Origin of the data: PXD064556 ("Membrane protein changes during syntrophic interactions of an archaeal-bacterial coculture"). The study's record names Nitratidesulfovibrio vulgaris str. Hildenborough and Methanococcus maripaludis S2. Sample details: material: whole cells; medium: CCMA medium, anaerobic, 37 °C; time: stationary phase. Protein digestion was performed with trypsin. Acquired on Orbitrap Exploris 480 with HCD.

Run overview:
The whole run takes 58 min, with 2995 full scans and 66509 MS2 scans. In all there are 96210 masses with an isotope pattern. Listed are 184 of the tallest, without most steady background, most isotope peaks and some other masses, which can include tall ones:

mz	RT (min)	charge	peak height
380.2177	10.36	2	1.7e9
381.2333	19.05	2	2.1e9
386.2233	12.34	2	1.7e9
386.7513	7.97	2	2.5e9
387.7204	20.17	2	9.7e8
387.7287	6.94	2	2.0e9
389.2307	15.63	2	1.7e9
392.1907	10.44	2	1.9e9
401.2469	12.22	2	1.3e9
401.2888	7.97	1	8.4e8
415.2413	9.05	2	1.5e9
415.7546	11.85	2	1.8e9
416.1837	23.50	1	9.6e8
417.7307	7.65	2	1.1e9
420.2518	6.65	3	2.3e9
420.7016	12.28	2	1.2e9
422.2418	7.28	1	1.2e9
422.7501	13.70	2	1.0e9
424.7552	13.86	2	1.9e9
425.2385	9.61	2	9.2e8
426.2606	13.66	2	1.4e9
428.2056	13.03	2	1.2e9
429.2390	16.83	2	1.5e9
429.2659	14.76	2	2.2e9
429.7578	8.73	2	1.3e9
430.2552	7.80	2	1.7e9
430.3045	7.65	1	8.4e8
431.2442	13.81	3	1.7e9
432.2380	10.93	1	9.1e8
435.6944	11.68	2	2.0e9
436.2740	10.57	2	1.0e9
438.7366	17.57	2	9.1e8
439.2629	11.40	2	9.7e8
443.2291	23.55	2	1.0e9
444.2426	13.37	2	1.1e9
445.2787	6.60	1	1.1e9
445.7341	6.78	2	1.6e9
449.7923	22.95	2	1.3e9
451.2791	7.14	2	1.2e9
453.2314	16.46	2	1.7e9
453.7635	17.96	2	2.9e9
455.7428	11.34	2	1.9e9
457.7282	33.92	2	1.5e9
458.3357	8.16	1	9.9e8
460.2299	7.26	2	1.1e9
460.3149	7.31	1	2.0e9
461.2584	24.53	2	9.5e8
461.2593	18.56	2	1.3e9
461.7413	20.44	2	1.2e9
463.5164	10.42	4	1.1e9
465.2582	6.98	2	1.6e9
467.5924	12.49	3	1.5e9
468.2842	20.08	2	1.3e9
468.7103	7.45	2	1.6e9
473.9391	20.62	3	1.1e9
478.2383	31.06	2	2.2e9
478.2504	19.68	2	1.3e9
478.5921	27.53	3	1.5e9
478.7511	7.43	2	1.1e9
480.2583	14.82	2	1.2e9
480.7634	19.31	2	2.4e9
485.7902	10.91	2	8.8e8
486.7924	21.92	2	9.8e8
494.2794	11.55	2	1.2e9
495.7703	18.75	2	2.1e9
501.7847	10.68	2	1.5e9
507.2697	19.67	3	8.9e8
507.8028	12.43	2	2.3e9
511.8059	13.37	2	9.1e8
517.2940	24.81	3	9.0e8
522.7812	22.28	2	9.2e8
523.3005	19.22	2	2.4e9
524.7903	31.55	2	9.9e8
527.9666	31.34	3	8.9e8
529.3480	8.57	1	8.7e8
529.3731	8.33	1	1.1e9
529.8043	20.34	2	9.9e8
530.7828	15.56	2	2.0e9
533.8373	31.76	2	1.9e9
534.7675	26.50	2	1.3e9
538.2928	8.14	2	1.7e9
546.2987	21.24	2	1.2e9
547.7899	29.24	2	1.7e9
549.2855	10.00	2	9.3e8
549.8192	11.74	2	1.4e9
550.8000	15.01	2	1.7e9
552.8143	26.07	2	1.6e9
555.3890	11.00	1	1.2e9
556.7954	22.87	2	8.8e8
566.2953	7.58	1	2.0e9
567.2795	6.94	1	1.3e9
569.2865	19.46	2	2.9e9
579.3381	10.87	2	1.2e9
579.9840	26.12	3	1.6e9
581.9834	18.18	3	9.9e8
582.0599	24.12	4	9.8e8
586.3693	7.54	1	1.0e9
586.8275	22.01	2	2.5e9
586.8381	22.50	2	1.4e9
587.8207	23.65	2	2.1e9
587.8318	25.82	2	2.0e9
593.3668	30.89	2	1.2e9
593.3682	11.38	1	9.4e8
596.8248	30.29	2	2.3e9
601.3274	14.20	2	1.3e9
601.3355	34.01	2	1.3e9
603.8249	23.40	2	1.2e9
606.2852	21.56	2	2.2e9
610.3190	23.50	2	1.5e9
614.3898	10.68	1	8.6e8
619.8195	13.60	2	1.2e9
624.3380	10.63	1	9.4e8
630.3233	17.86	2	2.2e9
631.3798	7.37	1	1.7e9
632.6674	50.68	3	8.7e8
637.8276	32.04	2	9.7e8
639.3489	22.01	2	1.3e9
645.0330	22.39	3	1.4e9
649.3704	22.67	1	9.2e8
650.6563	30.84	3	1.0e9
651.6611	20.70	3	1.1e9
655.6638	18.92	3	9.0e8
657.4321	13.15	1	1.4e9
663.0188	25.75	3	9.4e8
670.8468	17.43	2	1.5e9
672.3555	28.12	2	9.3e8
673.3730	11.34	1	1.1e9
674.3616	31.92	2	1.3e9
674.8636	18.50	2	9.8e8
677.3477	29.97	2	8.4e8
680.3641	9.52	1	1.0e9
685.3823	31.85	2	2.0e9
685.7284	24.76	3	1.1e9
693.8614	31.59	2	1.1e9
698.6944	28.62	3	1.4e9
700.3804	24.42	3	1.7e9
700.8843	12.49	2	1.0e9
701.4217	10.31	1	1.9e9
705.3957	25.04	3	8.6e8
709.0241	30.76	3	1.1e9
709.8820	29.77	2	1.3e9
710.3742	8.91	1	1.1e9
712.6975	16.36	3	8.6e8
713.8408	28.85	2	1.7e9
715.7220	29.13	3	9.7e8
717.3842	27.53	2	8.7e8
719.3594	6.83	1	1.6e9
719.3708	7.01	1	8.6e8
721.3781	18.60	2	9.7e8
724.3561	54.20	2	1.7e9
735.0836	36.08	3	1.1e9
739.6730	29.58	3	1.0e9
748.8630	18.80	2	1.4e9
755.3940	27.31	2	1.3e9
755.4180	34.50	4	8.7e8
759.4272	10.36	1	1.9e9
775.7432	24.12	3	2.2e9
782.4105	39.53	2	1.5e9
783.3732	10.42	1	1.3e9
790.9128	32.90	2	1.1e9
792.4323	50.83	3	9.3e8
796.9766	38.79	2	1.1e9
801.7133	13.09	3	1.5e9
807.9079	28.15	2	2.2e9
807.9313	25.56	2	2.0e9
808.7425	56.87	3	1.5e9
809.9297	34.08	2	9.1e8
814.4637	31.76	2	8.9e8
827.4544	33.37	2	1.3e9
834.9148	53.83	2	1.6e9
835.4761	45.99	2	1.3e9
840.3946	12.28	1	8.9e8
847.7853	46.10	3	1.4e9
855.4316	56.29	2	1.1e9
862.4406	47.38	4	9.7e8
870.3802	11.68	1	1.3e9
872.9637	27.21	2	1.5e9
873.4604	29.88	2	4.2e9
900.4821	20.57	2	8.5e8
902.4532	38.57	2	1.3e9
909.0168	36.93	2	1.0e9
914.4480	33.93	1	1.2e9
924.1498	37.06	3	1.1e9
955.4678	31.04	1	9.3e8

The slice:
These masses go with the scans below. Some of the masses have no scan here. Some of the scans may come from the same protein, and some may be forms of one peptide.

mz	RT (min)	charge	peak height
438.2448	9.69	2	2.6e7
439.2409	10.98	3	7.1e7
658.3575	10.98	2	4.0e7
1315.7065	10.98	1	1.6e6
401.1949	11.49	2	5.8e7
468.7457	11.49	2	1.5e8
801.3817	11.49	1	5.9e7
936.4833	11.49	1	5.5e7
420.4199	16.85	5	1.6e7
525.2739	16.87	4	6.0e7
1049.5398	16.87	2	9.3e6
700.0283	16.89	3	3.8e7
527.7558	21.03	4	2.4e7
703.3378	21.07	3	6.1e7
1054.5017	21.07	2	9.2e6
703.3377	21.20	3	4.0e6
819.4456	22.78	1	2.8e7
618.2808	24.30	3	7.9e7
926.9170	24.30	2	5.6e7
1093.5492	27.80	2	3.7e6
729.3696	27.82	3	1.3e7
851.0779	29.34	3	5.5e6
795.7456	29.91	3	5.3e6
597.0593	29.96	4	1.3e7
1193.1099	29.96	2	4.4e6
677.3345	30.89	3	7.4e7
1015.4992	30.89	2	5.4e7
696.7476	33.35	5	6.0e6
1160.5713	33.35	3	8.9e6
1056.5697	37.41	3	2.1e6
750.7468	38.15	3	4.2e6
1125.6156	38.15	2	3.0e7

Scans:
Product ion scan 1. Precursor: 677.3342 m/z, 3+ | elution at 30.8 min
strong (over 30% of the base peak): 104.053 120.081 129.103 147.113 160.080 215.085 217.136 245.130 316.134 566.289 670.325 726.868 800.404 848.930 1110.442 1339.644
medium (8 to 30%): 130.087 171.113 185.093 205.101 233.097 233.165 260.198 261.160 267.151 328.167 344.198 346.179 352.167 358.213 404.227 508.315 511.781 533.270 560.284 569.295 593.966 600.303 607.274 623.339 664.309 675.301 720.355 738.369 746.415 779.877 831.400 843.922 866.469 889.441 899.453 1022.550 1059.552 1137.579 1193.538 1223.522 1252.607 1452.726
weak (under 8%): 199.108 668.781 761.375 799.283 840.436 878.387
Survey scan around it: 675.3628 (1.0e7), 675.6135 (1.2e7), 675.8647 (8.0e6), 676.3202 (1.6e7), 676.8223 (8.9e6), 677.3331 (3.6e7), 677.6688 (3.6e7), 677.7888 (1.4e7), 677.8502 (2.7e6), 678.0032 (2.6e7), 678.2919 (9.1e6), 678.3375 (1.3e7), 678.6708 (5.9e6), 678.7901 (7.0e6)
Suggested sequence: MTTPFISDDGVKDDTFIK
Probability: 0.99
Could also be: n/a
Identified fragments: immonium M (104.05), immonium F (120.08), y1-H2O (129.10), y1-NH3 (130.09), y1 (147.11), internal TP-CO (171.11), internal TP (199.11), a2 (205.10), b2-H2O (215.09), internal PF-CO (217.14), b2 (233.10), internal FI-CO (233.17), internal PF (245.13), y2 (260.20), internal FI (261.16), b3-H2O (316.13), internal TPF-H2O (328.17), internal TPF (346.18), internal PFI (358.21), y4 (508.32), y9²⁺ (511.78), y10-H2O²⁺ (560.28), y15³⁺ (566.29), y10²⁺ (569.30), y5 (623.34), y12²⁺ (670.33), internal PFISDD (675.30), y6-H2O (720.36), y13²⁺ (726.87), y6 (738.37), y14²⁺ (800.40), y15²⁺ (848.93), y7 (866.47), y16²⁺ (899.45), y9 (1022.55), y10 (1137.58), y11 (1252.61), y12 (1339.64), y13 (1452.73)

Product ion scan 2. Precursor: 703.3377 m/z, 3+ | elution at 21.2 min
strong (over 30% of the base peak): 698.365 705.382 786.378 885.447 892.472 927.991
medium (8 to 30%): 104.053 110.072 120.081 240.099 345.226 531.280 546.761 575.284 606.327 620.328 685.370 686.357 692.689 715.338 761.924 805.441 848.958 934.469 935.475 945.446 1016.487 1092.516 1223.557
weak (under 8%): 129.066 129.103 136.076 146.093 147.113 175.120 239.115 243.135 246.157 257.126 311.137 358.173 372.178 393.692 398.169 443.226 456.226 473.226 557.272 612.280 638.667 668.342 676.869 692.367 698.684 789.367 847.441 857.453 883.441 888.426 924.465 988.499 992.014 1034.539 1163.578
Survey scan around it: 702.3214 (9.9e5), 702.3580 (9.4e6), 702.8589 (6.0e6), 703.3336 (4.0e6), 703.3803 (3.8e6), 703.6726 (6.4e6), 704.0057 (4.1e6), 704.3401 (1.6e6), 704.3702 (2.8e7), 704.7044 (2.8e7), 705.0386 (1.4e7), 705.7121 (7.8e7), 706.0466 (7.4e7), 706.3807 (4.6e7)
Suggested sequence: VRSEGADAVMFGGYHPEASK
Probability: 0.90
Could also be: n/a
Identified fragments: immonium M (104.05), immonium H (110.07), immonium F (120.08), y1-H2O (129.10), immonium Y (136.08), y1 (147.11), b7²⁺ (358.17), b8²⁺ (393.69), b9²⁺ (443.23), y9²⁺ (473.23), y5 (531.28), y10²⁺ (546.76), y11²⁺ (612.28), y6 (668.34), b7 (715.34), b8 (786.38), b15²⁺ (789.37), a9 (857.45), b9 (885.45), y8 (888.43), y9 (945.45), a10 (988.50), b10 (1016.49), y10 (1092.52), y11 (1223.56)

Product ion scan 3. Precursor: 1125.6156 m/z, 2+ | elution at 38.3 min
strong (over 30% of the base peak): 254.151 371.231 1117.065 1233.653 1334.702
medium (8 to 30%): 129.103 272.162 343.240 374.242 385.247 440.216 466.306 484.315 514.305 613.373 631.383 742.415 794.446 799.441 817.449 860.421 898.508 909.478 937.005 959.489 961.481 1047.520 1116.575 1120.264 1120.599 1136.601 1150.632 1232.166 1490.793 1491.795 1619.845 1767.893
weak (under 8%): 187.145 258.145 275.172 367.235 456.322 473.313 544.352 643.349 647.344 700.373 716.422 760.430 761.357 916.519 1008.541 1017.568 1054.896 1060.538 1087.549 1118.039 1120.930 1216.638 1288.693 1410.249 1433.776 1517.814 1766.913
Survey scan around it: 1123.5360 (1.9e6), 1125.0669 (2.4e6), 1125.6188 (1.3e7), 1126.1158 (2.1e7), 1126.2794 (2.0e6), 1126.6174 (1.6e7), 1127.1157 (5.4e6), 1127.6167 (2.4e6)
Suggested sequence: ATVVLFEGVTPGAVDYSAVVQK
Probability: 0.99
Could also be: n/a
Identified fragments: y1-H2O (129.10), b3-H2O (254.15), y2-NH3 (258.15), b3 (272.16), y2 (275.17), b4 (371.23), y3 (374.24), internal PGAVD (440.22), a5 (456.32), b5-H2O (466.31), y4 (473.31), b5 (484.32), y5 (544.35), b6-H2O (613.37), b6 (631.38), b7-H2O (742.42), b7 (760.43), y7 (794.45), b8-H2O (799.44), b8 (817.45), b9-H2O (898.51), y8 (909.48), b9 (916.52), y9 (1008.54), b10 (1017.57), y11 (1136.60), y12-NH3 (1216.64), y12 (1233.65), y13 (1334.70), y14 (1433.78), y15 (1490.79), y15+i (1491.80), b16 (1619.85), y17 (1766.91)

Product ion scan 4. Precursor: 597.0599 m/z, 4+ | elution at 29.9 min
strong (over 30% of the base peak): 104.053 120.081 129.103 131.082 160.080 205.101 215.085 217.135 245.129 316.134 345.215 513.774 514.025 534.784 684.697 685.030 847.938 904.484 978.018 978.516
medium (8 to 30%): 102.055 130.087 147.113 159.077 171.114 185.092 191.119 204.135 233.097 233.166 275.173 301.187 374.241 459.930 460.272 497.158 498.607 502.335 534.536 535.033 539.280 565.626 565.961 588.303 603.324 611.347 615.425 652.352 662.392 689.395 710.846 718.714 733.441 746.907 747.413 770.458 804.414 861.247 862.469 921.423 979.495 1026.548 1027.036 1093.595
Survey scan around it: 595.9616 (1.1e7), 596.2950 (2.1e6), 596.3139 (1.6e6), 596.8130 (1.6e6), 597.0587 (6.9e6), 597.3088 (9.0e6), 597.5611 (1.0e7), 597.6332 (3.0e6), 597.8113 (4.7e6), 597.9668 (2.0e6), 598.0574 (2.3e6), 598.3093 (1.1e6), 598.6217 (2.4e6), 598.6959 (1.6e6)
Relative to scan 1, this peptide measures about 355.23 Da heavier. The peaks in common include scan 1's b2 and y1. Shifted by that mass, divided by the ion's charge: scan 1's y2 to 615.43 (y6 here), y6 to 1093.60 (y10 here), y9²⁺ to 689.40 (y13²⁺ here), y10²⁺ to 746.91 (y14²⁺ here), y12²⁺ to 847.94 (y16²⁺ here).
Suggested sequence: MTTPFISDDGVKDDTFIKVAGK
Probability: 0.99
Could also be: n/a
Identified fragments: immonium M (104.05), immonium F (120.08), y1-H2O (129.10), y1-NH3 (130.09), y1 (147.11), internal VA (171.11), y2 (204.14), a2 (205.10), b2-H2O (215.09), internal PF-CO (217.14), b2 (233.10), internal PF (245.13), y3 (275.17), b3-H2O (316.13), y4 (374.24), y13³⁺ (459.93), y5 (502.34), y19⁴⁺ (513.77), y19⁴⁺+i (514.03), y16³⁺ (565.63), y16³⁺+i (565.96), y17³⁺ (603.32), y11²⁺ (611.35), y6 (615.43), y18³⁺ (652.35), y19³⁺ (684.70), y19³⁺+i (685.03), y13²⁺ (689.40), y14²⁺ (746.91), y14²⁺+i (747.41), y15²⁺ (804.41), y16²⁺ (847.94), y17²⁺ (904.48), y18²⁺ (978.02), y18²⁺+i (978.52), y19²⁺ (1026.55), y10 (1093.60)

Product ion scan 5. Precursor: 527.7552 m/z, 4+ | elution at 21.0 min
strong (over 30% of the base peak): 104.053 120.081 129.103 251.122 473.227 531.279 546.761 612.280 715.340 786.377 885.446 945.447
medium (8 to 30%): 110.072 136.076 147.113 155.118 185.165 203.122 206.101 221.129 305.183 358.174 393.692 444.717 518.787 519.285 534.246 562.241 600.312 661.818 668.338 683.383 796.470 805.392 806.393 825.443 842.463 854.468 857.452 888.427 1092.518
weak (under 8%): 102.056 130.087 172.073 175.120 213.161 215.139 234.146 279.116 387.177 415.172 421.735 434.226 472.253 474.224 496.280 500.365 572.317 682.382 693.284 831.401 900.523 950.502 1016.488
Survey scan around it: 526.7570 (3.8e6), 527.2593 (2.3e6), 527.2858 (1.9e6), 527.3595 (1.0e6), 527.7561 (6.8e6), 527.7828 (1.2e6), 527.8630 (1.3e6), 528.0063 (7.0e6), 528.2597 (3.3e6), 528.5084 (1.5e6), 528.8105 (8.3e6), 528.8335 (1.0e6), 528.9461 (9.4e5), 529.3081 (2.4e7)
Same neutral mass as scan 2, at another charge and at about the same time. Shared peaks include scan 2's y5, y6, y8, y9, y9²⁺, y10, y10²⁺ and y11²⁺.
Suggested sequence: VRSEGADAVMFGGYHPEASK
Probability: 0.99
Could also be: n/a
Identified fragments: immonium E (102.06), immonium M (104.05), immonium H (110.07), immonium F (120.08), y1-H2O (129.10), y1-NH3 (130.09), immonium Y (136.08), y1 (147.11), y2 (234.15), internal MF-CO (251.12), internal MF (279.12), y3 (305.18), b7²⁺ (358.17), b8²⁺ (393.69), internal GGYH (415.17), y4 (434.23), y8²⁺ (444.72), b4 (472.25), y9²⁺ (473.23), y5 (531.28), y10²⁺ (546.76), a6 (572.32), b6 (600.31), y11²⁺ (612.28), y12²⁺ (661.82), y6 (668.34), b7 (715.34), b8 (786.38), y7 (831.40), a9 (857.45), b9 (885.45), y8 (888.43), y9 (945.45), b10 (1016.49), y10 (1092.52)

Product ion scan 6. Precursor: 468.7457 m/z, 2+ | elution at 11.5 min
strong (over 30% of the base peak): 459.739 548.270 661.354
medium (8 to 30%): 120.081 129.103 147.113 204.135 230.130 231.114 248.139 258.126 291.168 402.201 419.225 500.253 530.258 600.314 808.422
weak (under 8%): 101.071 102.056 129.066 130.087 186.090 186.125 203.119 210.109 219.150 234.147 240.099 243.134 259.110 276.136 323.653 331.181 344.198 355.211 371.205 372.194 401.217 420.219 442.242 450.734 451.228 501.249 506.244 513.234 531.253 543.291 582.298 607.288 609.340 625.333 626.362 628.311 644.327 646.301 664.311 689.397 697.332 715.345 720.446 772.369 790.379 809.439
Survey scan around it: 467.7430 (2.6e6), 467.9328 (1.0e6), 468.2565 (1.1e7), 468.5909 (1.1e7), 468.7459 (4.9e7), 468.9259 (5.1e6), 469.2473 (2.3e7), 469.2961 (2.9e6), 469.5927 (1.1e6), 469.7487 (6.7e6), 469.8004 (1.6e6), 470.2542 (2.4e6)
Suggested sequence: QFIEQSGK
Probability: 0.99
Could also be: n/a
Identified fragments: a1 (101.07), immonium E (102.06), immonium F (120.08), y1-H2O (129.10), y1-NH3 (130.09), y1 (147.11), y2-H2O (186.13), y2 (204.14), internal IE (243.13), a2 (248.14), b2-H2O (258.13), b2-NH3 (259.11), b2 (276.14), y3 (291.17), y6²⁺ (331.18), b3-H2O (371.21), b3-NH3 (372.19), y4-H2O (401.22), y4-NH3 (402.20), y4 (419.23), precursor-H2O²⁺ (459.74), b4-H2O (500.25), y5-H2O (530.26), y5 (548.27), b5-H2O (628.31), y6-NH3 (644.33), y6 (661.35), b6-H2O (715.35), b7-H2O (772.37), b7 (790.38), y7 (808.42)

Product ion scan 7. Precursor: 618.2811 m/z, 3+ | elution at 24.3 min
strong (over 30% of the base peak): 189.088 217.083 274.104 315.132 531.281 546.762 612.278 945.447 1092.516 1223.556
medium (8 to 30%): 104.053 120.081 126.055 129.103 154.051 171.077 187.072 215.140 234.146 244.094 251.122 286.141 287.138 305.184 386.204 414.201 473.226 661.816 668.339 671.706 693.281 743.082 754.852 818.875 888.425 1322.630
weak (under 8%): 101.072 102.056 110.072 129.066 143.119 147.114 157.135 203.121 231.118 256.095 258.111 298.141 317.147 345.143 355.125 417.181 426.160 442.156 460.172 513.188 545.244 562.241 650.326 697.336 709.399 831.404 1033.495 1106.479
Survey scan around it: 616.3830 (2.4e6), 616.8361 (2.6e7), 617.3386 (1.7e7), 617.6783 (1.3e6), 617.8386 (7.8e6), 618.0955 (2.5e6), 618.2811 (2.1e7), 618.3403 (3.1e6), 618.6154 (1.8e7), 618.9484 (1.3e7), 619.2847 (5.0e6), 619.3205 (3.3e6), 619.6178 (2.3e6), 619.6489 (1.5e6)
Compared with scan 2, this peptide measures about 255.17 Da lighter. The peaks in common include that scan's y6, y8, y9, y9²⁺, y10, y10²⁺, y11 and y11²⁺. Moved by the same mass: that scan's b7 to 460.17 (b5 here).
Suggested sequence: SEGADAVMFGGYHPEASK
Probability: 0.99
Could also be: n/a
Identified fragments: internal GA-CO (101.07), immonium E (102.06), immonium M (104.05), immonium H (110.07), immonium F (120.08), internal GA (129.07), y1-H2O (129.10), y1 (147.11), internal EG (187.07), a2 (189.09), internal VM-CO (203.12), b2 (217.08), internal VM (231.12), y2 (234.15), internal GAD (244.09), b3-H2O (256.10), internal EGA (258.11), b3 (274.10), internal DAV (286.14), internal PEA (298.14), y3 (305.18), internal GADA (315.13), a4 (317.15), b4 (345.14), internal DAVM (417.18), b5-H2O (442.16), b5 (460.17), y9²⁺ (473.23), y5 (531.28), y10²⁺ (546.76), y11²⁺ (612.28), y6-H2O (650.33), y12²⁺ (661.82), y6 (668.34), y13²⁺ (697.34), y14²⁺ (754.85), y16²⁺ (818.88), y7 (831.40), y8 (888.43), y9 (945.45), y10 (1092.52), y11 (1223.56), y12 (1322.63)

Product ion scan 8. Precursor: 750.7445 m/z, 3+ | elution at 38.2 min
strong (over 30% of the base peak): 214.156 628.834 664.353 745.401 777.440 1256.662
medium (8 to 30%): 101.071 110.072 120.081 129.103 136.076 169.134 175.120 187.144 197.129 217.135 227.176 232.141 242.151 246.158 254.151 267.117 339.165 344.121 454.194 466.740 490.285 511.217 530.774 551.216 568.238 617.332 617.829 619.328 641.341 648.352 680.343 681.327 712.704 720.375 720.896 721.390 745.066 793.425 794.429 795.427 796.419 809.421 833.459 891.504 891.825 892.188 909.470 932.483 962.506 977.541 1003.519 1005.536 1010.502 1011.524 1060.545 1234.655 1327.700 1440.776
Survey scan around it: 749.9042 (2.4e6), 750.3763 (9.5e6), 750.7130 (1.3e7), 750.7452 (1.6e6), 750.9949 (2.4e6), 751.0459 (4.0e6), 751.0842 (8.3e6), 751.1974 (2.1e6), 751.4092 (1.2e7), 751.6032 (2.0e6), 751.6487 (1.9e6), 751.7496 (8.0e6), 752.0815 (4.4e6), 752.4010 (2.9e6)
Suggested sequence: ATVVLFEGVTPGAVDYSAVVQK
Probability: 0.60
Could also be: n/a
Identified fragments: immonium Q (101.07), immonium F (120.08), y1-H2O (129.10), immonium Y (136.08), b3-H2O (254.15), y12²⁺ (617.33), y12²⁺+i (617.83), precursor-NH3³⁺ (745.07), precursor-NH3³⁺+i (745.40), y7 (794.43), y8 (909.47)

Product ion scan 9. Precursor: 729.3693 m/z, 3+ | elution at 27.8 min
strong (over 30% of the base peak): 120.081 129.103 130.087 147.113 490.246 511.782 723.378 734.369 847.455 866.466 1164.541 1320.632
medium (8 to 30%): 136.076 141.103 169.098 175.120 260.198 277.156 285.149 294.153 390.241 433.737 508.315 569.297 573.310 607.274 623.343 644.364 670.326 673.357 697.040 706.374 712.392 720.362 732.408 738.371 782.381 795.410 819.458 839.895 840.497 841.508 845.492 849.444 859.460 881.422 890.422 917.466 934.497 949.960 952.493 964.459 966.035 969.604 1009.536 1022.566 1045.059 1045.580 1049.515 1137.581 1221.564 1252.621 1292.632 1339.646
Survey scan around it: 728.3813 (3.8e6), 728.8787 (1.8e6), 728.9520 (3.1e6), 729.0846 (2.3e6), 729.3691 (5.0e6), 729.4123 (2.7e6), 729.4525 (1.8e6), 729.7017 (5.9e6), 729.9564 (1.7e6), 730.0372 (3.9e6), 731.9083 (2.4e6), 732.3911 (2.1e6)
Compared with scan 1, the neutral mass is about 156.11 Da heavier. Recurring here: that scan's y7, y9, y9²⁺, y10, y10²⁺, y11, y12 and y12²⁺.
Suggested sequence: RMTTPFISDDGVKDDTFIK
Probability: 0.99
Could also be: n/a
Identified fragments: immonium F (120.08), y1-H2O (129.10), y1-NH3 (130.09), y1 (147.11), y2 (260.20), b5-H2O²⁺ (285.15), b5²⁺ (294.15), y3-NH3 (390.24), y7²⁺ (433.74), b4 (490.25), y4 (508.32), y9²⁺ (511.78), y10²⁺ (569.30), y5 (623.34), y12²⁺ (670.33), a6 (706.37), y6-H2O (720.36), b6 (734.37), y6 (738.37), b14²⁺ (782.38), a7 (819.46), b15²⁺ (839.90), b7 (847.46), y7-NH3 (849.44), y7 (866.47), b16²⁺ (890.42), b8-NH3 (917.47), y9 (1022.57), b9 (1049.52), y10 (1137.58), b10 (1164.54), b11 (1221.56), y11 (1252.62), a12 (1292.63), b12 (1320.63), y12 (1339.65)

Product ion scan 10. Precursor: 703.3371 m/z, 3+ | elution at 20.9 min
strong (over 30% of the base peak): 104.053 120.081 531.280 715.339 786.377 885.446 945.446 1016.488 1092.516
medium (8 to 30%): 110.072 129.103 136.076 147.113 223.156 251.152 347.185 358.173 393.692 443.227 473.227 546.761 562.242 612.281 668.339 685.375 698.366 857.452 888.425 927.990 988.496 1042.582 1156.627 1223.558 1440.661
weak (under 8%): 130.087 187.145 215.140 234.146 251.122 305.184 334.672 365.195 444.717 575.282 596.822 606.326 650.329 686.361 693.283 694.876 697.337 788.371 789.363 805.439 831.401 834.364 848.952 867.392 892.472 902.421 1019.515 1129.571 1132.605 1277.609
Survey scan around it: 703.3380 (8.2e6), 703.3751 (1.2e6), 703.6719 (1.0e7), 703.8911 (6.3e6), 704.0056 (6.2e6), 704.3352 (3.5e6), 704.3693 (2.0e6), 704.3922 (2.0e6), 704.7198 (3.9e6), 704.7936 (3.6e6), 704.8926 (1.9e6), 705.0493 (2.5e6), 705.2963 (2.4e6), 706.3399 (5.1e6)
The same precursor as scan 2 and at about the same time. The peaks in common include scan 2's y6, y8, y9, y9²⁺, y10, y10²⁺, y11 and y11²⁺.
Suggested sequence: VRSEGADAVMFGGYHPEASK
Probability: 0.99
Could also be: n/a
Identified fragments: immonium M (104.05), immonium H (110.07), immonium F (120.08), y1-H2O (129.10), y1-NH3 (130.09), immonium Y (136.08), y1 (147.11), y2 (234.15), y3 (305.18), y6²⁺ (334.67), b7²⁺ (358.17), b8²⁺ (393.69), b9²⁺ (443.23), y8²⁺ (444.72), y9²⁺ (473.23), y5 (531.28), y10²⁺ (546.76), y11²⁺ (612.28), y6-H2O (650.33), y6 (668.34), y13²⁺ (697.34), b7 (715.34), b8 (786.38), b15²⁺ (789.36), y7 (831.40), a9 (857.45), b9 (885.45), y8 (888.43), b17²⁺ (902.42), y9 (945.45), a10 (988.50), b10 (1016.49), y10 (1092.52), y11 (1223.56), b13 (1277.61), b14 (1440.66)
Probable second peptide in the scan: HLNPEEISVIQK/2 at m/z 703.89, with b2 (251.15), b3 (365.20), b9 (1019.52), y9 (1042.58), b10 (1132.61), y10 (1156.63)

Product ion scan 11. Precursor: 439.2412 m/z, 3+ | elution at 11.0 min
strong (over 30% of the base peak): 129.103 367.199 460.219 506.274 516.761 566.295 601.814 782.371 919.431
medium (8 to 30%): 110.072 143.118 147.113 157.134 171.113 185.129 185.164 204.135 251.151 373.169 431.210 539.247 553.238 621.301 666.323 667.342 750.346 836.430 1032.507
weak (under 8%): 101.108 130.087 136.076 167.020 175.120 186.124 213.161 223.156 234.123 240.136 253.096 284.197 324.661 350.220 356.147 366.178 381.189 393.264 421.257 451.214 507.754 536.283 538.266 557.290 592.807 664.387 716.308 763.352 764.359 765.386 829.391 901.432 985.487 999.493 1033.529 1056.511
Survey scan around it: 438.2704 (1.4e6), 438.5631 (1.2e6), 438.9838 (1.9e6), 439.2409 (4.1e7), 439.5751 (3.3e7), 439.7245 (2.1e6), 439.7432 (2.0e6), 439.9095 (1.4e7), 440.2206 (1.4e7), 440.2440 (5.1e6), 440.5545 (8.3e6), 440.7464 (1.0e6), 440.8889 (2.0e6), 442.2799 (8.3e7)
Suggested sequence: IAVLHDKGDYGK
Probability: 0.99
Could also be: n/a
Identified fragments: immonium K (101.11), immonium H (110.07), y1-H2O (129.10), y1-NH3 (130.09), immonium Y (136.08), internal AV-CO (143.12), y1 (147.11), a2 (157.13), internal AV (171.11), b2 (185.13), internal VL-CO (185.16), y2-H2O (186.12), y2 (204.14), internal VL (213.16), internal LH-CO (223.16), internal LH (251.15), internal HD (253.10), b3 (284.20), internal VLH (350.22), internal LHD (366.18), y3 (367.20), internal HDK (381.19), internal AVLH (421.26), y8-H2O²⁺ (451.21), y8²⁺ (460.22), y9-H2O²⁺ (507.75), y9²⁺ (516.76), y5 (539.25), y10-H2O²⁺ (557.29), y10²⁺ (566.30), y11-H2O²⁺ (592.81), y11²⁺ (601.81), y6 (667.34), y7-H2O (764.36), y7 (782.37), y8 (919.43), y9 (1032.51)

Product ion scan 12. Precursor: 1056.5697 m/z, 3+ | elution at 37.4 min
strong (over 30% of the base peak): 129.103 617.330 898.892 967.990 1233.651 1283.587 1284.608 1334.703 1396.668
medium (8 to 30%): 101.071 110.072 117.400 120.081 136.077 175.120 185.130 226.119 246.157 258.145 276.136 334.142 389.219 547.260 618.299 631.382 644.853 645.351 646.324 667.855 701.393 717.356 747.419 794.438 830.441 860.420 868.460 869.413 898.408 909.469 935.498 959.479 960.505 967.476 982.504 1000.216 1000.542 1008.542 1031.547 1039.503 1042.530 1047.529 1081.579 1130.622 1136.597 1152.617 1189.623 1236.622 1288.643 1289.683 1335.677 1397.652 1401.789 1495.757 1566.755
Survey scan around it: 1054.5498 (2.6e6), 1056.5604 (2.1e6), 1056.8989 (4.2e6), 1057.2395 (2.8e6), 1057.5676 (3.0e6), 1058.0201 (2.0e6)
Relative to scan 3, this peptide measures about 917.47 Da heavier. Shared peaks include scan 3's y7, y8, y9, y11, y12 and y13. Shifted by that mass: that scan's b3 to 1189.62 (b11 here), b5 to 1401.79 (b13 here).
Suggested sequence: QFIEQSGKATVVLFEGVTPGAVDYSAVVQK
Probability: 0.90
Could also be: n/a
Identified fragments: a1 (101.07), immonium F (120.08), y1-H2O (129.10), immonium Y (136.08), internal PGA (226.12), y2-NH3 (258.15), b2 (276.14), internal FEG (334.14), b3 (389.22), y12²⁺ (617.33), y6 (631.38), b12²⁺ (644.85), b12²⁺+i (645.35), b5 (646.32), y13²⁺ (667.86), b13²⁺ (701.39), y7 (794.44), b15-H2O²⁺ (830.44), y8 (909.47), y9 (1008.54), y21-NH3²⁺ (1081.58), y11 (1136.60), b11 (1189.62), y12 (1233.65), y13 (1334.70), b13 (1401.79)
Probable second peptide in the scan: IFQIDDHIVAATSGLVADAR/2 at m/z 1056.57, with y1 (175.12), y2 (246.16), b8 (982.50), y11 (1031.55), y12 (1130.62), b10 (1152.62)

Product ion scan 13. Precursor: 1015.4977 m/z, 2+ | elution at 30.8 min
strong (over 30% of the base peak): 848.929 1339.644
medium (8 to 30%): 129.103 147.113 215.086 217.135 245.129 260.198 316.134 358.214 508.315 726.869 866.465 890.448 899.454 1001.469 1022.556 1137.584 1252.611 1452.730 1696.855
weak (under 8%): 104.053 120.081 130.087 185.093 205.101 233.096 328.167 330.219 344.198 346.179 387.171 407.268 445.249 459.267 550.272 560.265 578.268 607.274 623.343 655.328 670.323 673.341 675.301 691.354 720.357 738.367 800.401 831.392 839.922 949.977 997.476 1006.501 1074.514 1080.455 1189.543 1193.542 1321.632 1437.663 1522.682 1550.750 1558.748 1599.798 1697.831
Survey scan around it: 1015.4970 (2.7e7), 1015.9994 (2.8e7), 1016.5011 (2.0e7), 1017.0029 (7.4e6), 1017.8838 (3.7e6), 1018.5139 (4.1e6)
Same neutral mass as scan 1, at another charge and at about the same time. Shared peaks include scan 1's y11, y12, y12²⁺, y13, y13²⁺, y14²⁺, y15²⁺ and y16²⁺.
Suggested sequence: MTTPFISDDGVKDDTFIK
Probability: 0.99
Could also be: n/a
Identified fragments: immonium M (104.05), immonium F (120.08), y1-H2O (129.10), y1-NH3 (130.09), y1 (147.11), a2 (205.10), b2-H2O (215.09), internal PF-CO (217.14), b2 (233.10), internal PF (245.13), y2 (260.20), b3-H2O (316.13), internal TPF-H2O (328.17), internal TPF (346.18), internal PFI (358.21), y3 (407.27), internal PFIS (445.25), y4 (508.32), a5 (550.27), b5 (578.27), y5 (623.34), y12²⁺ (670.32), b6-H2O (673.34), internal PFISDD (675.30), b6 (691.35), y6-H2O (720.36), y13²⁺ (726.87), y6 (738.37), y14²⁺ (800.40), y15-H2O²⁺ (839.92), y15²⁺ (848.93), y7 (866.47), y16-H2O²⁺ (890.45), y16²⁺ (899.45), y17²⁺ (949.98), precursor-H2O²⁺ (1006.50), y9 (1022.56), y10 (1137.58), y11 (1252.61), y12-H2O (1321.63), y12 (1339.64), y13 (1452.73), b14 (1522.68), y14 (1599.80), y15 (1696.86)

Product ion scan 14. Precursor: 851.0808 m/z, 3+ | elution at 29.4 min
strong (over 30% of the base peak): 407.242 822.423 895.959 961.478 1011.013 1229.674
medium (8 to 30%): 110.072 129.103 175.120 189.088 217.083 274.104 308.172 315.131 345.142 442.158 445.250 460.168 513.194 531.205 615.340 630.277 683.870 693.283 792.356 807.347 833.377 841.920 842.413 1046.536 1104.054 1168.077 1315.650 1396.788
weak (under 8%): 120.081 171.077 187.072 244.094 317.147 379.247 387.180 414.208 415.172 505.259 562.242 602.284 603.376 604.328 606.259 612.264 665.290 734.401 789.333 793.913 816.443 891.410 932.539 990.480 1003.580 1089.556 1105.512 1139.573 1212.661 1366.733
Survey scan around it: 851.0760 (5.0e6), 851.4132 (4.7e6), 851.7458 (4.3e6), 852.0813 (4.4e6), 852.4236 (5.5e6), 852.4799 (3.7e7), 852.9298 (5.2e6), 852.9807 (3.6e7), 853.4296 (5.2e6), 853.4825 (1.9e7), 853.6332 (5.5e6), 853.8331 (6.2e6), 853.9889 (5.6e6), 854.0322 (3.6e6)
Relative to scan 7, the neutral mass is about 698.40 Da heavier. Shared peaks include scan 7's b2, b3, b4 and b5. Moved by the same mass, divided by the ion's charge: that scan's y2 to 932.54 (y8 here), y3 to 1003.58 (y9 here), y5 to 1229.67 (y11 here), y6 to 1366.73 (y12 here), y9²⁺ to 822.42 (y15²⁺ here).
Suggested sequence: SEGADAVMFGGYHPEASKIVAQMR
Probability: 0.99
Could also be: n/a
Identified fragments: immonium H (110.07), immonium F (120.08), y1 (175.12), internal EG (187.07), a2 (189.09), b2 (217.08), internal GAD (244.09), b3 (274.10), internal GADA (315.13), a4 (317.15), b4 (345.14), internal GGYH (415.17), b5-H2O (442.16), b5 (460.17), y4 (505.26), b6-H2O (513.19), b6 (531.21), a7 (602.28), y5 (604.33), b7-H2O (612.26), y11²⁺ (615.34), b7 (630.28), y12²⁺ (683.87), y14²⁺ (793.91), y15²⁺ (822.42), y16²⁺ (895.96), y8 (932.54), y17²⁺ (961.48), y9 (1003.58), y18²⁺ (1011.01), y19²⁺ (1046.54), y20²⁺ (1104.05), y21²⁺ (1139.57), y22²⁺ (1168.08), y11 (1229.67), y12 (1366.73)

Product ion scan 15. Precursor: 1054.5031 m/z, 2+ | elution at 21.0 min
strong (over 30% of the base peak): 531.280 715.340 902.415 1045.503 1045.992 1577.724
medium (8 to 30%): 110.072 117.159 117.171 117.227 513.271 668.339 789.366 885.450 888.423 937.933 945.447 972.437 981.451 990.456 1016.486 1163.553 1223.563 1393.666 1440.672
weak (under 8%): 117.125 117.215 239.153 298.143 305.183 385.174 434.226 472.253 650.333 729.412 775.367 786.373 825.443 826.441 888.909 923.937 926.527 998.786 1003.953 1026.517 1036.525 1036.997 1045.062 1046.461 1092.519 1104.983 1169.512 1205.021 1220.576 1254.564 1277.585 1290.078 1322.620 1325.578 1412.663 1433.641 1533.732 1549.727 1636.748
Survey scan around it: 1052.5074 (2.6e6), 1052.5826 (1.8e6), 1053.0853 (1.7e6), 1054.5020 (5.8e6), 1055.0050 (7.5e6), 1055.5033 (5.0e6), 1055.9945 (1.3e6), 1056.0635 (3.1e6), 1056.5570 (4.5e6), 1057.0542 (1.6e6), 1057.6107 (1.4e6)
The same neutral mass as scan 5, at another charge and at about the same time. Shared peaks include scan 5's b10, y3, y4, y5, y6, y8, y9 and y10.
Suggested sequence: VRSEGADAVMFGGYHPEASK
Probability: 0.99
Could also be: n/a
Identified fragments: immonium H (110.07), b2-NH3 (239.15), internal PEA (298.14), y3 (305.18), internal PEAS (385.17), y4 (434.23), b4 (472.25), y5-H2O (513.27), y5 (531.28), y6-H2O (650.33), y6 (668.34), b7 (715.34), b8 (786.37), b15²⁺ (789.37), b9 (885.45), y8 (888.42), b17²⁺ (902.42), b18²⁺ (937.93), y9 (945.45), b19-H2O²⁺ (972.44), b19²⁺ (981.45), b10 (1016.49), precursor-H2O²⁺ (1045.50), precursor-NH3²⁺ (1045.99), y10 (1092.52), b11 (1163.55), b12 (1220.58), y11 (1223.56), y12 (1322.62), y13 (1393.67), a14 (1412.66), b14 (1440.67), a15 (1549.73), b15 (1577.72), y16 (1636.75)

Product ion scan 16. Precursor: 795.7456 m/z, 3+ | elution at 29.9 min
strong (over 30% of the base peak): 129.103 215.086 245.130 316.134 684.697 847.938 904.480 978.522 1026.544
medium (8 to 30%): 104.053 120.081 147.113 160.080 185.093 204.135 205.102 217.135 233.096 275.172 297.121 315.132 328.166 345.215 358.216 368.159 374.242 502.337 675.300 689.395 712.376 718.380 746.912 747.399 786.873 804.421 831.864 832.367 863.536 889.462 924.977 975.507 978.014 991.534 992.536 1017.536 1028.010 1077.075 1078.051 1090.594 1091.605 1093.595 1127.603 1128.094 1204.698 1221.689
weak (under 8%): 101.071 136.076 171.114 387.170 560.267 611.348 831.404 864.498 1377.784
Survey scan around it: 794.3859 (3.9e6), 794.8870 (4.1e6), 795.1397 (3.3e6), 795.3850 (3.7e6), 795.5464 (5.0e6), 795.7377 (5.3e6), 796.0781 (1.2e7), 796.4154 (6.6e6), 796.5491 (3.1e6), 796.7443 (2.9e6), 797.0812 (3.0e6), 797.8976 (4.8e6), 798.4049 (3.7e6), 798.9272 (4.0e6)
Same neutral mass as scan 4, at another charge and at about the same time. The peaks in common include scan 4's y13²⁺, y14²⁺, y15²⁺, y16²⁺, y17²⁺, y18²⁺, y19²⁺ and y19³⁺.
Suggested sequence: MTTPFISDDGVKDDTFIKVAGK
Probability: 0.99
Could also be: n/a
Identified fragments: immonium M (104.05), immonium F (120.08), y1-H2O (129.10), y1 (147.11), internal VA (171.11), y2 (204.14), a2 (205.10), b2-H2O (215.09), internal PF-CO (217.14), b2 (233.10), internal PF (245.13), y3 (275.17), b3-H2O (316.13), internal PFI (358.22), y4 (374.24), y5 (502.34), y11²⁺ (611.35), internal PFISDD (675.30), y19³⁺ (684.70), y13²⁺ (689.40), y20³⁺ (718.38), y14²⁺ (746.91), y15²⁺ (804.42), y16²⁺ (847.94), y8 (863.54), y17²⁺ (904.48), y18²⁺ (978.01), y18²⁺+i (978.52), y19-H2O²⁺ (1017.54), y19²⁺ (1026.54), y10 (1093.60), y11 (1221.69), y13 (1377.78)

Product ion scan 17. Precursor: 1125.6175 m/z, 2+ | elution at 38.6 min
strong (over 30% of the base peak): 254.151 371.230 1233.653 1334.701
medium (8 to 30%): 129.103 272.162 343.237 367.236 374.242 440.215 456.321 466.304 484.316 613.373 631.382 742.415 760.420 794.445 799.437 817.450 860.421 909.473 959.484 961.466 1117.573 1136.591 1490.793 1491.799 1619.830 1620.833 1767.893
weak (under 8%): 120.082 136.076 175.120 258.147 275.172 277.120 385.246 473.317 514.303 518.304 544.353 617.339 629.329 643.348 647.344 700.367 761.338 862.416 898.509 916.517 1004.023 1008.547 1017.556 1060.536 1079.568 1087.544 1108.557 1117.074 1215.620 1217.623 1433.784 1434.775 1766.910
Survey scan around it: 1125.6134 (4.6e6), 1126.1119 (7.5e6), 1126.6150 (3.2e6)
Same precursor as scan 3 and at about the same time. Shared peaks include that scan's y8, y9, y11, y12, y13, y14, y15 and y17.
Suggested sequence: ATVVLFEGVTPGAVDYSAVVQK
Probability: 0.99
Could also be: n/a
Identified fragments: immonium F (120.08), y1-H2O (129.10), immonium Y (136.08), b3-H2O (254.15), y2-NH3 (258.15), b3 (272.16), y2 (275.17), internal FE (277.12), a4 (343.24), b4 (371.23), y3 (374.24), internal PGAVD (440.22), a5 (456.32), b5-H2O (466.30), y4 (473.32), b5 (484.32), y5 (544.35), b6-H2O (613.37), y12²⁺ (617.34), b6 (631.38), b7-H2O (742.42), b7 (760.42), y7 (794.45), b8-H2O (799.44), b8 (817.45), b9-H2O (898.51), y8 (909.47), b9 (916.52), y9 (1008.55), b10 (1017.56), y10 (1079.57), y11 (1136.59), y12-H2O (1215.62), y12 (1233.65), y13 (1334.70), y14 (1433.78), y15 (1490.79), y15+i (1491.80), b16 (1619.83), b16+i (1620.83), y17 (1766.91)

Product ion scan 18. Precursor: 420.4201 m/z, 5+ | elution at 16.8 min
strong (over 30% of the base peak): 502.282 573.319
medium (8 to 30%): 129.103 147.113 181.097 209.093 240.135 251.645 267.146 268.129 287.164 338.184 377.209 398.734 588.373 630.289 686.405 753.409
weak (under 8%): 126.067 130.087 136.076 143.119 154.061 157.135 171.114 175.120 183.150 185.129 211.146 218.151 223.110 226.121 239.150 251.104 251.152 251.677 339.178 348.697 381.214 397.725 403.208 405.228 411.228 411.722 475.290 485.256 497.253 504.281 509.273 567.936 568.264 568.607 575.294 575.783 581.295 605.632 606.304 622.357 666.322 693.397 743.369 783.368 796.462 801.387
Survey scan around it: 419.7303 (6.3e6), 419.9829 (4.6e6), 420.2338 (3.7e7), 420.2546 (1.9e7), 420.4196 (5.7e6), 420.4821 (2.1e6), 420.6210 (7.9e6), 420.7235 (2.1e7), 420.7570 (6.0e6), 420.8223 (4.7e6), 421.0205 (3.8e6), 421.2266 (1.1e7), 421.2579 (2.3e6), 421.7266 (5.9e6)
Suggested sequence: IAVLHDKGDYGKGYAEYAK
Probability: 0.90
Could also be: n/a
Identified fragments: y1-H2O (129.10), y1-NH3 (130.09), immonium Y (136.08), y1 (147.11), a2 (157.14), b2 (185.13), y2 (218.15), y3 (381.21), y15³⁺ (567.94), y5 (581.30), y16³⁺ (605.63), y7-H2O (783.37), y7 (801.39)

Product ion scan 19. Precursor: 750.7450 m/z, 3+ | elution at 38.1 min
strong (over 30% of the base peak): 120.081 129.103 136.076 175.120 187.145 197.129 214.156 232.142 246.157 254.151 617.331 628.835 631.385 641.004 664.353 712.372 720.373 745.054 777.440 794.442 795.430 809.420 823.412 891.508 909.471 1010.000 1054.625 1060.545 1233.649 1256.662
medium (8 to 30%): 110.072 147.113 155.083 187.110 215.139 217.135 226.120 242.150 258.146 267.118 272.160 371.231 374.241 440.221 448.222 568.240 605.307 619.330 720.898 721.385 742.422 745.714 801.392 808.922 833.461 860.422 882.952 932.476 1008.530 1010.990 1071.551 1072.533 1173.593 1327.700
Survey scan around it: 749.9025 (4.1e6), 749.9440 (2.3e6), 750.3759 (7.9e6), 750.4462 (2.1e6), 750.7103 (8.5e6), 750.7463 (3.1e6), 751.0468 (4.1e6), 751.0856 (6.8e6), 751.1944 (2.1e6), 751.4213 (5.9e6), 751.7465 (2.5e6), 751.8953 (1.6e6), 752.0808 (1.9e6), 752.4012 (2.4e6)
Same neutral mass as scan 3, in a different charge state and at about the same time. Shared peaks include that scan's b3, b4, b6, y3, y7, y8, y9 and y12.
Suggested sequence: ATVVLFEGVTPGAVDYSAVVQK
Probability: 0.90
Could also be: n/a
Identified fragments: immonium F (120.08), y1-H2O (129.10), immonium Y (136.08), y1 (147.11), b2-H2O (155.08), internal PGA (226.12), b3-H2O (254.15), y2-NH3 (258.15), b3 (272.16), b4 (371.23), y3 (374.24), y12²⁺ (617.33), b6 (631.39), b7-H2O (742.42), precursor-NH3³⁺ (745.05), y7 (794.44), y8 (909.47), y9 (1008.53), y12 (1233.65)

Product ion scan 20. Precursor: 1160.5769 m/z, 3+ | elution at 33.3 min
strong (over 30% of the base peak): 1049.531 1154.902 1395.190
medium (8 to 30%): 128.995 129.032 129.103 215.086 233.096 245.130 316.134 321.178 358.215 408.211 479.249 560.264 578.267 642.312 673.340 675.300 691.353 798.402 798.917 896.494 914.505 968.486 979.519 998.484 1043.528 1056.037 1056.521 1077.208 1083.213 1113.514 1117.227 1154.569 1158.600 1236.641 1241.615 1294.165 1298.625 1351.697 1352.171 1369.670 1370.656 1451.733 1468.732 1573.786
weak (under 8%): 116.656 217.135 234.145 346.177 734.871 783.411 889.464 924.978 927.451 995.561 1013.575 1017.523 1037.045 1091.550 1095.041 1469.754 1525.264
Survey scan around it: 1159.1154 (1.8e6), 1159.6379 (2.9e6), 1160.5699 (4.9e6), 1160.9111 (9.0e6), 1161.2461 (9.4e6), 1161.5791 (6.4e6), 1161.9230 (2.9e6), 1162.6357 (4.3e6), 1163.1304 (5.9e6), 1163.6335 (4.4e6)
Compared with scan 16, the neutral mass is about 1094.49 Da heavier. Recurring here: that scan's b2. Moved by the same mass, divided by the ion's charge: that scan's y1 to 1241.62 (y12 here), y2 to 1298.63 (y13 here), y3 to 1369.67 (y14 here), y4 to 1468.73 (y15 here), y11²⁺ to 1158.60 (y22²⁺ here).
Suggested sequence: MTTPFISDDGVKDDTFIKVAGKDAEGVYASSSK
Probability: 0.99
Could also be: n/a
Identified fragments: y1-H2O (129.10), b2-H2O (215.09), internal PF-CO (217.14), b2 (233.10), y2 (234.15), internal PF (245.13), b3-H2O (316.13), y3 (321.18), internal TPF (346.18), internal PFI (358.22), y4 (408.21), y5 (479.25), b5-H2O (560.26), b5 (578.27), y6 (642.31), b6-H2O (673.34), internal PFISDD (675.30), b6 (691.35), y15²⁺ (734.87), y8 (798.40), y16²⁺ (798.92), y9 (927.45), y19²⁺ (979.52), y10 (998.48), y20²⁺ (1037.05), y30³⁺ (1049.53), b19²⁺ (1056.04), y31³⁺ (1083.21), b20²⁺ (1091.55), y11 (1113.51), precursor-H2O³⁺ (1154.57), precursor-NH3³⁺ (1154.90), y22²⁺ (1158.60), y24²⁺ (1236.64), y12 (1241.62), y25²⁺ (1294.17), y13 (1298.63), y14 (1369.67), y27²⁺ (1395.19), y28²⁺ (1451.73), y15 (1468.73), y29²⁺ (1525.26), y30²⁺ (1573.79)

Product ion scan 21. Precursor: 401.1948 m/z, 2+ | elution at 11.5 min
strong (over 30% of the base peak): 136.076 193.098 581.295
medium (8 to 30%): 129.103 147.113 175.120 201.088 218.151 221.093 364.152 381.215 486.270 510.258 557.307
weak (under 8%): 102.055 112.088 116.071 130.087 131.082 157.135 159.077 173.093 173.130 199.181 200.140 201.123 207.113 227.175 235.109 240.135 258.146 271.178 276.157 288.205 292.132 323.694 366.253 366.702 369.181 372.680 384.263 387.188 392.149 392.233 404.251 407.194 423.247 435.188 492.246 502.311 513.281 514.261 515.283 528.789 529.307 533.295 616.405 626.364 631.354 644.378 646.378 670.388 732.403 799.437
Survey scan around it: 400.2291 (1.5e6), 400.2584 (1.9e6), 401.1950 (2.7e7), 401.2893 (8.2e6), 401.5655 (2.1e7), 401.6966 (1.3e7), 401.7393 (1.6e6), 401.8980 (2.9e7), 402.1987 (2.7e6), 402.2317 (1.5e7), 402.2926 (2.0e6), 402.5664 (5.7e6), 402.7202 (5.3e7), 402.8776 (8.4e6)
Relative to scan 18, this peptide measures about 1296.69 Da lighter. Shared peaks include that scan's y1, y2, y3 and y5.
Suggested sequence: GYAEYAK
Probability: 0.99
Could also be: n/a
Identified fragments: immonium E (102.06), y1-H2O (129.10), y1-NH3 (130.09), immonium Y (136.08), y1 (147.11), internal AE-CO (173.09), a2 (193.10), y2-H2O (200.14), internal AE (201.09), y2-NH3 (201.12), internal YA-CO (207.11), y2 (218.15), b2 (221.09), internal YA (235.11), b3 (292.13), internal YAE (364.15), y6²⁺ (372.68), y3 (381.22), internal AEYA (435.19), y4-H2O (492.25), y4 (510.26), y5 (581.30)
Probable second peptide in the scan: TRLDALEKEK/3 at m/z 401.57, with y2 (276.16), y3 (404.25), b4 (486.27), y4 (533.30), b5 (557.31), y5 (646.38), b6 (670.39), b7 (799.44)

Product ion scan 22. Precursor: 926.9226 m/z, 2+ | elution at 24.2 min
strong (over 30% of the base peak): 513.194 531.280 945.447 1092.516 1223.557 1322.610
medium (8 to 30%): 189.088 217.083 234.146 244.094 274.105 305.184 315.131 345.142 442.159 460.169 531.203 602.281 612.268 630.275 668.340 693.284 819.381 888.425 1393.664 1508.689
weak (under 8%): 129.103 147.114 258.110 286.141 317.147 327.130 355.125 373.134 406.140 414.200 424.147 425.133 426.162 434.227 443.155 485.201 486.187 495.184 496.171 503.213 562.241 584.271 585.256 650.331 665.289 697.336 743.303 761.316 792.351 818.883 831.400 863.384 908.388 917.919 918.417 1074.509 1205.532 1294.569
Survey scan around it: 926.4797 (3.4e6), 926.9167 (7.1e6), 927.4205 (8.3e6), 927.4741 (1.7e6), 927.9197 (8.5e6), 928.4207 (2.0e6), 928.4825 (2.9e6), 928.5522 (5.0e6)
The same neutral mass as scan 7, at another charge and at about the same time. Shared peaks include scan 7's y6, y7, y8, y9, y10, y11, y13²⁺ and y16²⁺.
Suggested sequence: SEGADAVMFGGYHPEASK
Probability: 0.99
Could also be: n/a
Identified fragments: y1-H2O (129.10), y1 (147.11), a2 (189.09), b2 (217.08), y2 (234.15), internal GAD (244.09), internal EGA (258.11), b3 (274.11), internal DAV (286.14), y3 (305.18), internal GADA (315.13), a4 (317.15), b4-H2O (327.13), b4 (345.14), y4 (434.23), b5-H2O (442.16), b5 (460.17), a6 (503.21), b6-H2O (513.19), b6 (531.20), y5 (531.28), a7 (602.28), b7 (630.28), y6-H2O (650.33), y6 (668.34), y13²⁺ (697.34), b8-H2O (743.30), b8 (761.32), y16²⁺ (818.88), y16²⁺+i (819.38), y7 (831.40), y8 (888.43), b9 (908.39), precursor-H2O²⁺ (917.92), precursor-H2O²⁺+i (918.42), y9 (945.45), y10-H2O (1074.51), y10 (1092.52), y11 (1223.56), y13 (1393.66), y14 (1508.69)

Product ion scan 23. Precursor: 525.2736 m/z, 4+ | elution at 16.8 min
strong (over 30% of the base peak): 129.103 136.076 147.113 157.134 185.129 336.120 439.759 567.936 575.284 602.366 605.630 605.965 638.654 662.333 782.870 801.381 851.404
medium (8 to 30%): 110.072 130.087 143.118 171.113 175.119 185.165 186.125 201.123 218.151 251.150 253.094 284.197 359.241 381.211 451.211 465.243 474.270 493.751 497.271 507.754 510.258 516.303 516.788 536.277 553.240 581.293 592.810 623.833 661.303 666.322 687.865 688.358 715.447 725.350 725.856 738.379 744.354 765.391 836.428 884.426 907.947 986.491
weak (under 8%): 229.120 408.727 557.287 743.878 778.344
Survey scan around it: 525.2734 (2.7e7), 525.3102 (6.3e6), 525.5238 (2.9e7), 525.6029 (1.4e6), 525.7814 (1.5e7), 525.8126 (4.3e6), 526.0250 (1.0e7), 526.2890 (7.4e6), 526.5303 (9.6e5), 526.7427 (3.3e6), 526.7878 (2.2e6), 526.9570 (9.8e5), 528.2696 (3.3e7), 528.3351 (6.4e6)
Same neutral mass as scan 18, in a different charge state and at about the same time. The peaks in common include that scan's b2, y1, y2, y3, y5, y7, y15³⁺ and y16³⁺.
Suggested sequence: IAVLHDKGDYGKGYAEYAK
Probability: 0.99
Could also be: n/a
Identified fragments: immonium H (110.07), y1-H2O (129.10), y1-NH3 (130.09), immonium Y (136.08), internal AV-CO (143.12), y1 (147.11), a2 (157.13), internal AV (171.11), b2 (185.13), internal KG (186.13), y2-NH3 (201.12), y2 (218.15), internal LH (251.15), internal HD (253.09), b3 (284.20), y3 (381.21), y8²⁺ (465.24), y9²⁺ (493.75), y4 (510.26), y15³⁺ (567.94), y10²⁺ (575.28), y5 (581.29), y16³⁺ (605.63), y16³⁺+i (605.97), y17³⁺ (638.65), y12²⁺ (661.30), y18³⁺ (662.33), y13²⁺ (725.35), y13²⁺+i (725.86), y6 (744.35), y14²⁺ (782.87), y7 (801.38), y15²⁺ (851.40), y16²⁺ (907.95), y9 (986.49)
Probable second peptide in the scan: GDYIKDIAR/2 at m/z 525.79, with y1 (175.12), b3 (336.12), y3 (359.24), y4 (474.27), y5 (602.37), y6 (715.45)

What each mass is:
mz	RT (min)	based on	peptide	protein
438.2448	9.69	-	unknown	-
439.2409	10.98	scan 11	IAVLHDKGDYGK	High-affinity branched chain amino acid ABC transporter, periplasmic branched chain amino acid-binding protein (Q72EN0)
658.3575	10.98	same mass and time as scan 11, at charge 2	IAVLHDKGDYGK	High-affinity branched chain amino acid ABC transporter, periplasmic branched chain amino acid-binding protein (Q72EN0)
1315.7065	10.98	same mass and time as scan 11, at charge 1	IAVLHDKGDYGK	High-affinity branched chain amino acid ABC transporter, periplasmic branched chain amino acid-binding protein (Q72EN0)
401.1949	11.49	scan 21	GYAEYAK	High-affinity branched chain amino acid ABC transporter, periplasmic branched chain amino acid-binding protein (Q72EN0)
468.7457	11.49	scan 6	QFIEQSGK	High-affinity branched chain amino acid ABC transporter, periplasmic branched chain amino acid-binding protein (Q72EN0)
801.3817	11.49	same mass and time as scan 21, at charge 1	GYAEYAK	High-affinity branched chain amino acid ABC transporter, periplasmic branched chain amino acid-binding protein (Q72EN0)
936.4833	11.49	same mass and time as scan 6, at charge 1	QFIEQSGK	High-affinity branched chain amino acid ABC transporter, periplasmic branched chain amino acid-binding protein (Q72EN0)
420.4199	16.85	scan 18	IAVLHDKGDYGKGYAEYAK	High-affinity branched chain amino acid ABC transporter, periplasmic branched chain amino acid-binding protein (Q72EN0)
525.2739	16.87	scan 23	IAVLHDKGDYGKGYAEYAK	High-affinity branched chain amino acid ABC transporter, periplasmic branched chain amino acid-binding protein (Q72EN0)
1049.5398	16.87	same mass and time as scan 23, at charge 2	IAVLHDKGDYGKGYAEYAK	High-affinity branched chain amino acid ABC transporter, periplasmic branched chain amino acid-binding protein (Q72EN0)
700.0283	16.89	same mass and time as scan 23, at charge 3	IAVLHDKGDYGKGYAEYAK	High-affinity branched chain amino acid ABC transporter, periplasmic branched chain amino acid-binding protein (Q72EN0)
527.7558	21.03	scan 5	VRSEGADAVMFGGYHPEASK	High-affinity branched chain amino acid ABC transporter, periplasmic branched chain amino acid-binding protein (Q72EN0)
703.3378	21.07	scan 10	VRSEGADAVMFGGYHPEASK	High-affinity branched chain amino acid ABC transporter, periplasmic branched chain amino acid-binding protein (Q72EN0)
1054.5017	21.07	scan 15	VRSEGADAVMFGGYHPEASK	High-affinity branched chain amino acid ABC transporter, periplasmic branched chain amino acid-binding protein (Q72EN0)
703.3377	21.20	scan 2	VRSEGADAVMFGGYHPEASK	High-affinity branched chain amino acid ABC transporter, periplasmic branched chain amino acid-binding protein (Q72EN0)
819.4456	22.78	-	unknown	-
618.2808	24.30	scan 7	SEGADAVMFGGYHPEASK	High-affinity branched chain amino acid ABC transporter, periplasmic branched chain amino acid-binding protein (Q72EN0)
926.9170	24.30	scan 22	SEGADAVMFGGYHPEASK	High-affinity branched chain amino acid ABC transporter, periplasmic branched chain amino acid-binding protein (Q72EN0)
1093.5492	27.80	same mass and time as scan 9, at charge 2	RMTTPFISDDGVKDDTFIK	High-affinity branched chain amino acid ABC transporter, periplasmic branched chain amino acid-binding protein (Q72EN0)
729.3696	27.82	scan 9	RMTTPFISDDGVKDDTFIK	High-affinity branched chain amino acid ABC transporter, periplasmic branched chain amino acid-binding protein (Q72EN0)
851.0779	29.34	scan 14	SEGADAVMFGGYHPEASKIVAQMR	High-affinity branched chain amino acid ABC transporter, periplasmic branched chain amino acid-binding protein (Q72EN0)
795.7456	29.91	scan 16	MTTPFISDDGVKDDTFIKVAGK	High-affinity branched chain amino acid ABC transporter, periplasmic branched chain amino acid-binding protein (Q72EN0)
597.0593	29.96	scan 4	MTTPFISDDGVKDDTFIKVAGK	High-affinity branched chain amino acid ABC transporter, periplasmic branched chain amino acid-binding protein (Q72EN0)
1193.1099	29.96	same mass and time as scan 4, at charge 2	MTTPFISDDGVKDDTFIKVAGK	High-affinity branched chain amino acid ABC transporter, periplasmic branched chain amino acid-binding protein (Q72EN0)
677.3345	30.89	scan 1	MTTPFISDDGVKDDTFIK	High-affinity branched chain amino acid ABC transporter, periplasmic branched chain amino acid-binding protein (Q72EN0)
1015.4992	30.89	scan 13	MTTPFISDDGVKDDTFIK	High-affinity branched chain amino acid ABC transporter, periplasmic branched chain amino acid-binding protein (Q72EN0)
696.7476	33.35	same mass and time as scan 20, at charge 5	MTTPFISDDGVKDDTFIKVAGKDAEGVYASSSK	High-affinity branched chain amino acid ABC transporter, periplasmic branched chain amino acid-binding protein (Q72EN0)
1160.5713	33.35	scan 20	MTTPFISDDGVKDDTFIKVAGKDAEGVYASSSK	High-affinity branched chain amino acid ABC transporter, periplasmic branched chain amino acid-binding protein (Q72EN0)
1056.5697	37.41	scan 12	QFIEQSGKATVVLFEGVTPGAVDYSAVVQK	High-affinity branched chain amino acid ABC transporter, periplasmic branched chain amino acid-binding protein (Q72EN0)
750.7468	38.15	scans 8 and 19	ATVVLFEGVTPGAVDYSAVVQK	High-affinity branched chain amino acid ABC transporter, periplasmic branched chain amino acid-binding protein (Q72EN0)
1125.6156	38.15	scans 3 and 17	ATVVLFEGVTPGAVDYSAVVQK	High-affinity branched chain amino acid ABC transporter, periplasmic branched chain amino acid-binding protein (Q72EN0)

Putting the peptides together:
- Scans 1, 2, 3, 4, 5, 6, 7, 9, 10, 11, 12, 13, 14, 15, 16, 17, 18, 19, 20, 21, 22 and 23: 13 peptides of High-affinity branched chain amino acid ABC transporter, periplasmic branched chain amino acid-binding protein (DVU_0547, Q72EN0, Nitratidesulfovibrio vulgaris). These scans cover residues 167-241 and 244-277 of its 372 residues. Scan 8 may belong here too.